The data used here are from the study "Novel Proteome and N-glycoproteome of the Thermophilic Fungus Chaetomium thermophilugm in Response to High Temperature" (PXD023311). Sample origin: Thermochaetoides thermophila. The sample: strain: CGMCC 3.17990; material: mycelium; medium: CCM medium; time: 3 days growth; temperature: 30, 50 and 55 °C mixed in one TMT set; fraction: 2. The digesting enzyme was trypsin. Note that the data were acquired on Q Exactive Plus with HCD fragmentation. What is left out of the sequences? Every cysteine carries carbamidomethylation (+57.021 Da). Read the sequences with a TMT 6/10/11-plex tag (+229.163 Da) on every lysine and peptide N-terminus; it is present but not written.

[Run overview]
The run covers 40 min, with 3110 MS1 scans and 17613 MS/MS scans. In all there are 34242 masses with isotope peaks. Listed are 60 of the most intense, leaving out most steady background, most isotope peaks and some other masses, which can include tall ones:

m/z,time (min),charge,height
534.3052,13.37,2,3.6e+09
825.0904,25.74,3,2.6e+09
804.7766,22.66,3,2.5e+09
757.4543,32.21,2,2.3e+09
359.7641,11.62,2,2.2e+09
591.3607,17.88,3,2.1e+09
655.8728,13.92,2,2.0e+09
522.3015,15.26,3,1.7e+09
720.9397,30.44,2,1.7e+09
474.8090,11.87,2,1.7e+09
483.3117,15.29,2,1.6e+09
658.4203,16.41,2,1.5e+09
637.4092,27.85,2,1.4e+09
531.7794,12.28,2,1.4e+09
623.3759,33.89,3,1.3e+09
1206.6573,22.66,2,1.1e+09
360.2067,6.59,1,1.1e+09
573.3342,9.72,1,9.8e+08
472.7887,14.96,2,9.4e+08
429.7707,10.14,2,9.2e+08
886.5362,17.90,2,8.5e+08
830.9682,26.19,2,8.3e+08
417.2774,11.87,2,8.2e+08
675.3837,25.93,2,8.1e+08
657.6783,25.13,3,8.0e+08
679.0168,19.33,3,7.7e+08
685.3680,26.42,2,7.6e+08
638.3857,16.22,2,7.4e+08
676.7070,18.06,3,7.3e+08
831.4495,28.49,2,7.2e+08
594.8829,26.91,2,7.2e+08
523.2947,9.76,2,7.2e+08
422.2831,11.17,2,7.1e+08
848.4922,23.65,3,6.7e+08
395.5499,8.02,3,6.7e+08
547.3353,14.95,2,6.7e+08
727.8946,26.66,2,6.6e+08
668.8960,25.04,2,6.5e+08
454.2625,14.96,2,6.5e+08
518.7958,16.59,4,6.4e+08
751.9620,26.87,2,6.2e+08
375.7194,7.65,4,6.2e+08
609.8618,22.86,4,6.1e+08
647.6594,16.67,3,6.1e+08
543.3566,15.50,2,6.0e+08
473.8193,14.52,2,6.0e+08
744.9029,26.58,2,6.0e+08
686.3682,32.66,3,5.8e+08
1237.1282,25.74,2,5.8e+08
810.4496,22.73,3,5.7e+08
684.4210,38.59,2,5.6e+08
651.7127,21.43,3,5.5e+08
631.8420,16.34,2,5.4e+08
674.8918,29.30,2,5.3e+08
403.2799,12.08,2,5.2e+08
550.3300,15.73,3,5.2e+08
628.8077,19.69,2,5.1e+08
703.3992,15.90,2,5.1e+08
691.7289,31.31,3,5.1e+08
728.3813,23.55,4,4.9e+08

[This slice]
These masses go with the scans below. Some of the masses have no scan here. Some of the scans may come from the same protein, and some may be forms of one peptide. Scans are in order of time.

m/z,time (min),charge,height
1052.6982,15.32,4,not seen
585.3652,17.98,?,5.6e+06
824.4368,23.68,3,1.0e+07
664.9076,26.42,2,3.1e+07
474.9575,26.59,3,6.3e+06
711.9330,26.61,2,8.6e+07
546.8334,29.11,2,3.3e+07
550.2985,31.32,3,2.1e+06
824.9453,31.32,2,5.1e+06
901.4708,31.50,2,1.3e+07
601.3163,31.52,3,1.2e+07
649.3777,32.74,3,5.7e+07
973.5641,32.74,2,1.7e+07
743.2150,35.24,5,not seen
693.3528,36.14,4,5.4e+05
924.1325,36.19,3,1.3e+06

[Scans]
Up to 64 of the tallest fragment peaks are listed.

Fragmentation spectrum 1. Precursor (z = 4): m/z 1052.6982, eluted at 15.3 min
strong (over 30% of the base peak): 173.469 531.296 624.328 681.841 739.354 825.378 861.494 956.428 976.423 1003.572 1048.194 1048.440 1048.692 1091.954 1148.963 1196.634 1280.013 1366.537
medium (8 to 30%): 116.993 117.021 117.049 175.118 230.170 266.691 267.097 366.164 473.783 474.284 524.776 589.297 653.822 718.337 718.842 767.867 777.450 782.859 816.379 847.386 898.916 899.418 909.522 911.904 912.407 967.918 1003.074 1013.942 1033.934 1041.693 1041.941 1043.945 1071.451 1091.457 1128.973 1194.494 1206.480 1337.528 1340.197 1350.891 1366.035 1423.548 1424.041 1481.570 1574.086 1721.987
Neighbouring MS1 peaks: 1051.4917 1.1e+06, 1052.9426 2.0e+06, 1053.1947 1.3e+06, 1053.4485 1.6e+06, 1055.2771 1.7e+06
Explained peaks: 175.118 is y(1); 266.691 is y(2)^2; 524.776 is y(6)^2; 589.297 is y(7)^2; 653.822 is y(8)^2; 718.337 is y(9)^2; 782.859 is y(10)^2; 847.386 is y(11)^2; 911.904 is y(12)^2; 976.423 is y(13)^2; 1033.934 is y(14)^2; 1091.457 is y(15)^2; 1148.963 is y(16)^2; 1206.480 is y(17)^2; 1280.013 is y(18)^2; 1337.528 is y(19)^2; 1366.035 is y(20)^2; 1423.548 is y(21)^2; 1574.086 is y(24)^2; 473.783 is b(4)^2; 531.296 is b(5)^2; 624.328 is b(7)^2; 681.841 is b(8)^2; 739.354 is b(9)^2; 767.867 is b(10)^2; 825.378 is b(11)^2; 898.916 is b(12)^2; 956.428 is b(13)^2; 1013.942 is b(14)^2; 1071.451 is b(15)^2; 1128.973 is b(16)^2; 967.918 is y(13)-17^2; 816.379 is b(11)-18^2; 1048.194 is prec-18^4; 1048.440 is prec-17^4; 230.170 is tag ion; 718.842 is y(9)^2 13C; 899.418 is b(12)^2 13C; 912.407 is y(12)^2 13C; 1048.692 is prec-17^4 13C; 1091.954 is y(15)^2 13C; 1366.537 is y(20)^2 13C; 1424.041 is y(21)^2 13C
What it could be:
  EKTEDADDDGDFDDDDEEEEEEEEEEEKR (99%)
Source protein: Putative heat shock protein (CTHT_0008010, G0RZX9, Chaetomium thermophilum)

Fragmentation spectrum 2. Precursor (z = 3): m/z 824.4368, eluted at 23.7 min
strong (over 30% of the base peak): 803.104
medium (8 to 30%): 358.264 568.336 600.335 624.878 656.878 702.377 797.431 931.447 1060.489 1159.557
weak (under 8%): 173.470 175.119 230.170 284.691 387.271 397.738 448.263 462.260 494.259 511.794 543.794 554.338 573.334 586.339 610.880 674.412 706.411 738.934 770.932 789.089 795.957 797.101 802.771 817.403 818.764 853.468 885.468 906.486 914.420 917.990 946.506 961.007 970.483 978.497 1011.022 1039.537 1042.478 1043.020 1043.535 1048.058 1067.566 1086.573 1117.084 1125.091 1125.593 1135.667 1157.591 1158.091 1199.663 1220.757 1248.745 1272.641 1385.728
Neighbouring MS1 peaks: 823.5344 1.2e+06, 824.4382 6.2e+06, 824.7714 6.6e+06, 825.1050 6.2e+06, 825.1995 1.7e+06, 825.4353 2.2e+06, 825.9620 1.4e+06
Explained peaks: 175.119 is y(1); 387.271 is y(3); 573.334 is y(5); 702.377 is y(6); 817.403 is y(7); 931.447 is y(8); 1060.489 is y(9); 1159.557 is y(10); 1272.641 is y(11); 1385.728 is y(12); 1048.058 is y(18)^2; 494.259 is b(6)^2; 1086.573 is b(7); 543.794 is b(7)^2; 1199.663 is b(8); 600.335 is b(8)^2; 656.878 is b(9)^2; 706.411 is b(10)^2; 770.932 is b(11)^2; 885.468 is b(13)^2; 978.497 is b(15)^2; 1043.020 is b(16)^2; 914.420 is y(8)-17; 1042.478 is y(9)-18; 1039.537 is y(18)-17^2; 970.483 is b(6)-17; 1135.667 is b(8)-64; 1248.745 is b(9)-64; 803.104 is prec-64^3; 818.764 is prec-17^3; 230.170 is tag ion
What it could be:
  M[Oxidation]VRPEEVLIVENDEGEIVR (99%)
Source protein: Exportin-1 C-terminal domain-containing protein (CTHT_0002400, G0RZB7, Chaetomium thermophilum)

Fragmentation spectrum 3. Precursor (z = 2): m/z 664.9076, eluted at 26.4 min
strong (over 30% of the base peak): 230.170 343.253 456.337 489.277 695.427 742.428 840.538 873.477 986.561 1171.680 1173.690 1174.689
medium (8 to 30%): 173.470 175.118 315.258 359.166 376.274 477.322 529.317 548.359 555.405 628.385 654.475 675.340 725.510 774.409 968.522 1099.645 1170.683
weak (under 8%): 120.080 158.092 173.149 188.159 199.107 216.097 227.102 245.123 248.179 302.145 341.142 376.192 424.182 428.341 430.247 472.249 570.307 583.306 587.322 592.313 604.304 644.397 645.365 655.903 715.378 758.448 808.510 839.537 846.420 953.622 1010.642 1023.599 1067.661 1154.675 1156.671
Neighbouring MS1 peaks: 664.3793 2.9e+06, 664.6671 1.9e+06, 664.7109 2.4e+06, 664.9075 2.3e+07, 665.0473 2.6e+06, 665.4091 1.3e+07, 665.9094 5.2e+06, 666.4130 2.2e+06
Explained peaks: 175.118 is y(1); 376.192 is y(4); 489.277 is y(5); 604.304 is y(6); 675.340 is y(7); 774.409 is y(8); 873.477 is y(9); 986.561 is y(10); 343.253 is b(1); 456.337 is b(2); 555.405 is b(3); 654.475 is b(4); 725.510 is b(5); 840.538 is b(6); 953.622 is b(7); 1010.642 is b(8); 1067.661 is b(9); 158.092 is y(1)-17; 245.123 is y(2)-17; 302.145 is y(3)-17; 359.166 is y(4)-17; 472.249 is y(5)-17; 315.258 is a(1); 428.341 is a(2); 655.903 is prec-18^2; 230.170 is tag ion
What it could be:
  IIVVADLGGSR (99%)
Source protein: Putative heat shock protein (CTHT_0008010, G0RZX9, Chaetomium thermophilum)

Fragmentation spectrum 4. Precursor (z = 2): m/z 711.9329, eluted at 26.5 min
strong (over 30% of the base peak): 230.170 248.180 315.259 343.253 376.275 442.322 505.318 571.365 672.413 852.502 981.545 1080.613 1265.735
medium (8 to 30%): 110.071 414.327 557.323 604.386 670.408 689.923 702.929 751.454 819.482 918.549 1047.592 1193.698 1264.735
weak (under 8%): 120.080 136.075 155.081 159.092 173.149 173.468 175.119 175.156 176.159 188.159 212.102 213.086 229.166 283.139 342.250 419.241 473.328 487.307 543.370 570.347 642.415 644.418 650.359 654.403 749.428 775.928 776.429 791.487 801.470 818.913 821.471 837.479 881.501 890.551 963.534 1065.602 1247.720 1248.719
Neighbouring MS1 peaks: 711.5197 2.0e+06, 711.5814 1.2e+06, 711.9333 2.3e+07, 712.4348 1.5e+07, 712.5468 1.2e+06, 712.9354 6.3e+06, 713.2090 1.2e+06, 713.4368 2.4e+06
Explained peaks: 376.275 is y(1); 505.318 is y(2); 604.386 is y(3); 751.454 is y(4); 852.502 is y(5); 981.545 is y(6); 1080.613 is y(7); 343.253 is b(1); 442.322 is b(2); 571.365 is b(3); 672.413 is b(4); 819.482 is b(5); 918.549 is b(6); 1047.592 is b(7); 487.307 is y(2)-18; 963.534 is y(6)-18; 654.403 is b(4)-18; 801.470 is b(5)-18; 315.259 is a(1); 414.327 is a(2); 543.370 is a(3); 644.418 is a(4); 791.487 is a(5); 890.551 is a(6); 702.929 is prec-18^2; 120.080 is imm. F; 230.170 is tag ion
What it could be:
  LVETFVEK (99%)
Source protein: Exportin-1 C-terminal domain-containing protein (CTHT_0002400, G0RZB7, Chaetomium thermophilum)

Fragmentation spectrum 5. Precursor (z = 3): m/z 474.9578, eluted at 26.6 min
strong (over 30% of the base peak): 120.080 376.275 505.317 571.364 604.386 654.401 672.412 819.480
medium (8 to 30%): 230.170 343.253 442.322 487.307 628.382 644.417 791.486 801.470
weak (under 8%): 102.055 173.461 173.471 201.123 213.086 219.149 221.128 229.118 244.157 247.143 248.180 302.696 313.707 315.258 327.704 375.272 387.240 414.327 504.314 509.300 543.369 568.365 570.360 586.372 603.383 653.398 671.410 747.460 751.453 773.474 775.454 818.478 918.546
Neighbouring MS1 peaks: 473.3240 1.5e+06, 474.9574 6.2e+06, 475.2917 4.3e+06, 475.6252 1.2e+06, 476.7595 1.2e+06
Same neutral mass as scan 4, at another charge and at about the same time. The peaks in common include scan 4's b(3), b(4), b(5), b(6), y(1), y(2), y(3) and y(4).
Explained peaks: 376.275 is y(1); 505.317 is y(2); 604.386 is y(3); 302.696 is y(3)^2; 751.453 is y(4); 343.253 is b(1); 442.322 is b(2); 571.364 is b(3); 672.412 is b(4); 819.480 is b(5); 918.546 is b(6); 487.307 is y(2)-18; 244.157 is y(2)-18^2; 586.372 is y(3)-18; 654.401 is b(4)-18; 801.470 is b(5)-18; 315.258 is a(1); 414.327 is a(2); 543.369 is a(3); 644.417 is a(4); 791.486 is a(5); 201.123 is internal VE-28; 219.149 is internal FV-28; 229.118 is internal VE; 247.143 is internal FV; 102.055 is imm. E; 120.080 is imm. F; 230.170 is tag ion
What it could be:
  LVETFVEK (99%)
Source protein: Exportin-1 C-terminal domain-containing protein (CTHT_0002400, G0RZB7, Chaetomium thermophilum)

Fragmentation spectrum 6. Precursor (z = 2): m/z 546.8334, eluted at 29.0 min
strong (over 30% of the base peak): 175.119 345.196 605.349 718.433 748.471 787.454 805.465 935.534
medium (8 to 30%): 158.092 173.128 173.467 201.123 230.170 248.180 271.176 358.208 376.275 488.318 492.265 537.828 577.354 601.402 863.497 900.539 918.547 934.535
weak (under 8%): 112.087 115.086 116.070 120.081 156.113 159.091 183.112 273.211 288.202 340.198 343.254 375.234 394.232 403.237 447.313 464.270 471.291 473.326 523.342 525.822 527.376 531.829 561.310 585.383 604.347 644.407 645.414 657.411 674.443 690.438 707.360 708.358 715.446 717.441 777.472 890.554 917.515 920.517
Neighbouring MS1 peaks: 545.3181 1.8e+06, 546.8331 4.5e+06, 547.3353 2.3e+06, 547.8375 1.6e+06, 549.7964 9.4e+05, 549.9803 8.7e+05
Explained peaks: 175.119 is y(1); 288.202 is y(2); 375.234 is y(3); 488.318 is y(4); 601.402 is y(5); 748.471 is y(6); 345.196 is b(1); 492.265 is b(2); 605.349 is b(3); 718.433 is b(4); 805.465 is b(5); 918.547 is b(6); 158.092 is y(1)-17; 271.176 is y(2)-17; 358.208 is y(3)-17; 471.291 is y(4)-17; 787.454 is b(5)-18; 900.539 is b(6)-18; 464.270 is a(2); 577.354 is a(3); 690.438 is a(4); 777.472 is a(5); 890.554 is a(6); 537.828 is prec-18^2; 173.128 is internal IS-28; 183.112 is internal IS-18; 201.123 is internal IS; 112.087 is imm. R-17; 120.081 is imm. F; 230.170 is tag ion
What it could be:
  DFLISLR (99%)
Source protein: Exportin-1 C-terminal domain-containing protein (CTHT_0002400, G0RZB7, Chaetomium thermophilum)

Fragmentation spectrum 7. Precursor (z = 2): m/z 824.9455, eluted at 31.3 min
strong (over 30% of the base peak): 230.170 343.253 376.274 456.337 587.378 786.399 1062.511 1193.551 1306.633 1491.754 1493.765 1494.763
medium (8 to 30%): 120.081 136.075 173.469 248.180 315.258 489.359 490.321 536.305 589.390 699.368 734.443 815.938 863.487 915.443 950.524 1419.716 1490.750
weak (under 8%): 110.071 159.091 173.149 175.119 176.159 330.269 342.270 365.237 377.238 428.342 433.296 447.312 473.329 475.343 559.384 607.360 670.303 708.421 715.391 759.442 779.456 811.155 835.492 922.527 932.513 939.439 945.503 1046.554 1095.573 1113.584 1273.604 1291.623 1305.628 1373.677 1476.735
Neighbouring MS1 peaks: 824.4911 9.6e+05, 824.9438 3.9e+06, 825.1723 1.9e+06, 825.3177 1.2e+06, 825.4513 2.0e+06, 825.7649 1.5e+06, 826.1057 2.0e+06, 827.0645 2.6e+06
Explained peaks: 376.274 is y(1); 536.305 is y(2); 699.368 is y(3); 786.399 is y(4); 915.443 is y(5); 1062.511 is y(6); 1193.551 is y(7); 1306.633 is y(8); 343.253 is b(1); 456.337 is b(2); 587.378 is b(3); 734.443 is b(4); 863.487 is b(5); 950.524 is b(6); 1113.584 is b(7); 1273.604 is b(8); 932.513 is b(6)-18; 1095.573 is b(7)-18; 315.258 is a(1); 428.342 is a(2); 559.384 is a(3); 835.492 is a(5); 922.527 is a(6); 815.938 is prec-18^2; 120.081 is imm. F; 136.075 is imm. Y; 230.170 is tag ion
What it could be:
  ILMFESYCK (99%)
Source protein: Eukaryotic translation initiation factor 3 subunit E (INT6, G0S383, Chaetomium thermophilum)

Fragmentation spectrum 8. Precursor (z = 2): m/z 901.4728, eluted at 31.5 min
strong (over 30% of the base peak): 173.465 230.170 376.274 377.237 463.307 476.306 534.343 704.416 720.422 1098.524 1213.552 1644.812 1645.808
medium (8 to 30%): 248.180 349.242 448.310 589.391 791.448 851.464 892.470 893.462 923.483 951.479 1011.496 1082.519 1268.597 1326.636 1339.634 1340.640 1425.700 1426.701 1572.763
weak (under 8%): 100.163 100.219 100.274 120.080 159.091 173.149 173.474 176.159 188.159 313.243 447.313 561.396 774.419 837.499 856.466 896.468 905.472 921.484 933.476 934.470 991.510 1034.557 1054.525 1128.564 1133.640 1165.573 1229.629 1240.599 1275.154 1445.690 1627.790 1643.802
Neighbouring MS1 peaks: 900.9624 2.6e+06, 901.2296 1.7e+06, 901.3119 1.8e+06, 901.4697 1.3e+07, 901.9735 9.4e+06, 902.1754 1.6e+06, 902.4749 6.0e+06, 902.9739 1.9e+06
Explained peaks: 376.274 is y(1); 463.307 is y(2); 534.343 is y(3); 720.422 is y(4); 851.464 is y(5); 1011.496 is y(6); 1098.524 is y(7); 1213.552 is y(8); 1326.636 is y(9); 1425.700 is y(10); 377.237 is b(1); 476.306 is b(2); 589.391 is b(3); 704.416 is b(4); 791.448 is b(5); 951.479 is b(6); 1082.519 is b(7); 1268.597 is b(8); 1339.634 is b(9); 933.476 is b(6)-18; 349.242 is a(1); 448.310 is a(2); 561.396 is a(3); 923.483 is a(6); 1054.525 is a(7); 1240.599 is a(8); 892.470 is prec-18^2; 120.080 is imm. F; 159.091 is imm. W; 230.170 is tag ion; 1340.640 is b(9) 13C; 1426.701 is y(10) 13C
What it could be:
  FVIDSCMWASK (99%)
Source protein: Exportin-1 C-terminal domain-containing protein (CTHT_0002400, G0RZB7, Chaetomium thermophilum)

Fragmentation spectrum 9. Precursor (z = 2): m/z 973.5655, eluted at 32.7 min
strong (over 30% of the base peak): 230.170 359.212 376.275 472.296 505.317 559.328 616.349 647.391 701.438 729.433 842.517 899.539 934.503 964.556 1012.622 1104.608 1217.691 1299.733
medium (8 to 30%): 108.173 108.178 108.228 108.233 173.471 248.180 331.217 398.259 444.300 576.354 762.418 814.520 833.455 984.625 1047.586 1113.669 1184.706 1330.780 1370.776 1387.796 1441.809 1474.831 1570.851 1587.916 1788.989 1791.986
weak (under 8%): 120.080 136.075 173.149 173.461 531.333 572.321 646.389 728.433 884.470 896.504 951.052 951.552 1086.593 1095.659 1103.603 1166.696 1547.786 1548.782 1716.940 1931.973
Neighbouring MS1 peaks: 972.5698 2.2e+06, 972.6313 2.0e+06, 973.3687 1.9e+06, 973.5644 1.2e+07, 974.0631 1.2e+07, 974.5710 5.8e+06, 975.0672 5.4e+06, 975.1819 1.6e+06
Explained peaks: 376.275 is y(1); 505.317 is y(2); 576.354 is y(3); 647.391 is y(4); 762.418 is y(5); 833.455 is y(6); 934.503 is y(7); 1047.586 is y(8); 1104.608 is y(9); 1217.691 is y(10); 1330.780 is y(11); 1387.796 is y(12); 1474.831 is y(13); 1587.916 is y(14); 359.212 is b(1); 472.296 is b(2); 559.328 is b(3); 616.349 is b(4); 729.433 is b(5); 842.517 is b(6); 899.539 is b(7); 1012.622 is b(8); 1113.669 is b(9); 1184.706 is b(10); 1299.733 is b(11); 1370.776 is b(12); 1441.809 is b(13); 1570.851 is b(14); 1086.593 is y(9)-18; 1095.659 is b(9)-18; 1166.696 is b(10)-18; 331.217 is a(1); 444.300 is a(2); 531.333 is a(3); 701.438 is a(5); 814.520 is a(6); 984.625 is a(8); 964.556 is prec-18^2; 230.170 is tag ion
What it could be:
  ELSGLLGLTADAAEK (99%)
Source protein: Eukaryotic translation initiation factor 3 subunit E (INT6, G0S383, Chaetomium thermophilum)

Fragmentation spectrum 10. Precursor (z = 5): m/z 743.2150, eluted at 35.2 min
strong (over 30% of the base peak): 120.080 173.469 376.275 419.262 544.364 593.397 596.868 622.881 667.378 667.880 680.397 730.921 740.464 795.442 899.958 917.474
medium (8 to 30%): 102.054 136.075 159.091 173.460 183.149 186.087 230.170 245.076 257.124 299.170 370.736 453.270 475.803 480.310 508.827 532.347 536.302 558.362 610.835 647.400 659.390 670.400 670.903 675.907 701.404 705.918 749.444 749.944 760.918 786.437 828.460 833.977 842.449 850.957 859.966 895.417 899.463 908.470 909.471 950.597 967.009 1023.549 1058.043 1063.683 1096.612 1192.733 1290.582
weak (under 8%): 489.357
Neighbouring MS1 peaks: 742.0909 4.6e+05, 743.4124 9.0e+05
Explained peaks: 376.275 is y(1); 544.364 is y(3); 659.390 is y(4); 508.827 is y(5)^2; 558.362 is y(6)^2; 622.881 is y(7)^2; 680.397 is y(8)^2; 730.921 is y(9)^2; 795.442 is y(10)^2; 859.966 is y(11)^2; 917.474 is y(12)^2; 967.009 is y(13)^2; 1023.549 is y(14)^2; 480.310 is b(2); 593.397 is b(3); 740.464 is b(4); 370.736 is b(4)^2; 419.262 is b(5)^2; 950.597 is b(6); 475.803 is b(6)^2; 1063.683 is b(7); 532.347 is b(7)^2; 1192.733 is b(8); 596.868 is b(8)^2; 670.400 is b(9)^2; 705.918 is b(10)^2; 833.977 is b(13)^2; 786.437 is y(10)-18^2; 850.957 is y(11)-18^2; 908.470 is y(12)-18^2; 186.087 is internal GQ; 245.076 is internal DE; 257.124 is internal AGQ; 299.170 is internal GQL; 453.270 is internal PLLE; 701.404 is internal N[Deamidated]EVK; 102.054 is imm. E; 120.080 is imm. F; 230.170 is tag ion; 670.903 is b(9)^2 13C
What it could be:
  HLLFPLLEFAAGQLVDEETN[Deamidated]EVKDPAK (98%)
Source protein: Eukaryotic translation initiation factor 3 subunit E (INT6, G0S383, Chaetomium thermophilum)

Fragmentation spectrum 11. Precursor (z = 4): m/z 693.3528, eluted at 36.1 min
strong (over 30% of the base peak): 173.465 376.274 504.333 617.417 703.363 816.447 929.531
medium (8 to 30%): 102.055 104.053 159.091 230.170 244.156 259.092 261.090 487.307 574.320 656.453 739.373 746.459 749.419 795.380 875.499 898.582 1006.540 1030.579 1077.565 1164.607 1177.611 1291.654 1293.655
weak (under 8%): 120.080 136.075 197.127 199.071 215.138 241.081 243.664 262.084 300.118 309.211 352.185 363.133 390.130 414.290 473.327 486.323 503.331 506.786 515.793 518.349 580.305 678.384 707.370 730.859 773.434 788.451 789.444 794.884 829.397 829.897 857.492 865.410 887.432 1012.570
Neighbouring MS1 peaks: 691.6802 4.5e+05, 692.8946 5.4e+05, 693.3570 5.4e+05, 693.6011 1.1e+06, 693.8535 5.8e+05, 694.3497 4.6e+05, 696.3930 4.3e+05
Explained peaks: 376.274 is y(1); 504.333 is y(2); 617.417 is y(3); 309.211 is y(3)^2; 746.459 is y(4); 875.499 is y(5); 1006.540 is y(6); 1164.607 is y(8); 1293.655 is y(9); 414.290 is b(2); 574.320 is b(3); 703.363 is b(4); 816.447 is b(5); 929.531 is b(6); 1030.579 is b(7); 1177.611 is b(8); 1291.654 is b(9); 486.323 is y(2)-18; 487.307 is y(2)-17; 244.156 is y(2)-17^2; 857.492 is y(5)-18; 1012.570 is b(7)-18; 788.451 is a(5); 197.127 is internal LT-18; 215.138 is internal LT; 241.081 is internal EE-18; 259.092 is internal EE; 261.090 is internal ME; 262.084 is internal M[Oxidation]N; 363.133 is internal TM[Oxidation]N; 390.130 is internal MEE; 102.055 is imm. E; 104.053 is imm. M; 159.091 is imm. W; 230.170 is tag ion
What it could be:
  LACEILTM[Oxidation]NWESAMEELQK (99%)
Source protein: Eukaryotic translation initiation factor 3 subunit E (INT6, G0S383, Chaetomium thermophilum)

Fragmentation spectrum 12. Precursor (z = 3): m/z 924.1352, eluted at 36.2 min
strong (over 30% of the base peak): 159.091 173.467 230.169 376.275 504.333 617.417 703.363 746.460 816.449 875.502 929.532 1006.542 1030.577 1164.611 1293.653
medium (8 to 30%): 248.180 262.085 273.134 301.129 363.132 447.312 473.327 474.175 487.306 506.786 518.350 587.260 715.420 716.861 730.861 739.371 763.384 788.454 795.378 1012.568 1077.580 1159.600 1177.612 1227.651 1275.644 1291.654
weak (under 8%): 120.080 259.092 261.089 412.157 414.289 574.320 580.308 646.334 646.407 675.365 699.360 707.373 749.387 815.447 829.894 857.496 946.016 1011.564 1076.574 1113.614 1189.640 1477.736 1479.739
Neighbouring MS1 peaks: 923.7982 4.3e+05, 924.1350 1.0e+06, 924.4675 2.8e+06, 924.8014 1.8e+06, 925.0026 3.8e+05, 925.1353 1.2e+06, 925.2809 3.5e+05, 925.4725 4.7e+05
The same neutral mass as scan 11, at another charge and at about the same time. Shared peaks include scan 11's y(1), y(2), y(3), y(4), y(5), y(6), y(8) and y(9).
Explained peaks: 376.275 is y(1); 504.333 is y(2); 617.417 is y(3); 746.460 is y(4); 875.502 is y(5); 1006.542 is y(6); 1077.580 is y(7); 1164.611 is y(8); 1293.653 is y(9); 1479.739 is y(10); 414.289 is b(2); 574.320 is b(3); 703.363 is b(4); 816.449 is b(5); 929.532 is b(6); 1030.577 is b(7); 1177.612 is b(8); 1291.654 is b(9); 1477.736 is b(10); 487.306 is y(2)-17; 857.496 is y(5)-18; 1275.644 is y(9)-18; 1012.568 is b(7)-18; 1113.614 is b(8)-64; 1159.600 is b(8)-18; 1227.651 is b(9)-64; 675.365 is a(4); 788.454 is a(5); 259.092 is internal EE; 261.089 is internal ME; 262.085 is internal M[Oxidation]N; 273.134 is internal NW-28; 301.129 is internal NW; 363.132 is internal TM[Oxidation]N; 159.091 is imm. W; 230.169 is tag ion
What it could be:
  LACEILTM[Oxidation]NWESAMEELQK (99%)
Source protein: Eukaryotic translation initiation factor 3 subunit E (INT6, G0S383, Chaetomium thermophilum)

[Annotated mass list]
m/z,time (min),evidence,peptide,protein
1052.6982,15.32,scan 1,EKTEDADDDGDFDDDDEEEEEEEEEEEKR,Putative heat shock protein (G0RZX9)
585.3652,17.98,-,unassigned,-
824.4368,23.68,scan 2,M[Oxidation]VRPEEVLIVENDEGEIVR,Exportin-1 C-terminal domain-containing protein (G0RZB7)
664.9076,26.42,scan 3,IIVVADLGGSR,Putative heat shock protein (G0RZX9)
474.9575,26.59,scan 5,LVETFVEK,Exportin-1 C-terminal domain-containing protein (G0RZB7)
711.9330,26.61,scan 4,LVETFVEK,Exportin-1 C-terminal domain-containing protein (G0RZB7)
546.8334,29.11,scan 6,DFLISLR,Exportin-1 C-terminal domain-containing protein (G0RZB7)
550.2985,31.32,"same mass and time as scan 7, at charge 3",ILMFESYCK,INT6
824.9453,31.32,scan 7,ILMFESYCK,INT6
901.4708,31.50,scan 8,FVIDSCMWASK,Exportin-1 C-terminal domain-containing protein (G0RZB7)
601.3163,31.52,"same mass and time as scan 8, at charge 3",FVIDSCMWASK,Exportin-1 C-terminal domain-containing protein (G0RZB7)
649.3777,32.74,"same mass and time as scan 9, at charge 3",ELSGLLGLTADAAEK,INT6
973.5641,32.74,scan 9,ELSGLLGLTADAAEK,INT6
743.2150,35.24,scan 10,HLLFPLLEFAAGQLVDEETN[Deamidated]EVKDPAK,INT6
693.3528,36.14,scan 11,LACEILTM[Oxidation]NWESAMEELQK,INT6
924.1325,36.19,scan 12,LACEILTM[Oxidation]NWESAMEELQK,INT6

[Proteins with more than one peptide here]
- Scans 1 and 3: 2 peptides of Putative heat shock protein (CTHT_0008010, G0RZX9, Chaetomium thermophilum). These scans cover residues 206-216 and 495-523 of its 578 residues.
- Scans 2, 4, 5, 6 and 8: 4 peptides of Exportin-1 C-terminal domain-containing protein (CTHT_0002400, G0RZB7, Chaetomium thermophilum). These scans cover residues 387-405, 721-728, 836-846 and 991-997 of its 1043 residues.
- Scans 7, 9, 10, 11 and 12: 4 peptides of Eukaryotic translation initiation factor 3 subunit E (INT6, G0S383, Chaetomium thermophilum). These scans cover residues 28-54, 192-210, 360-368 and 377-391 of its 446 residues.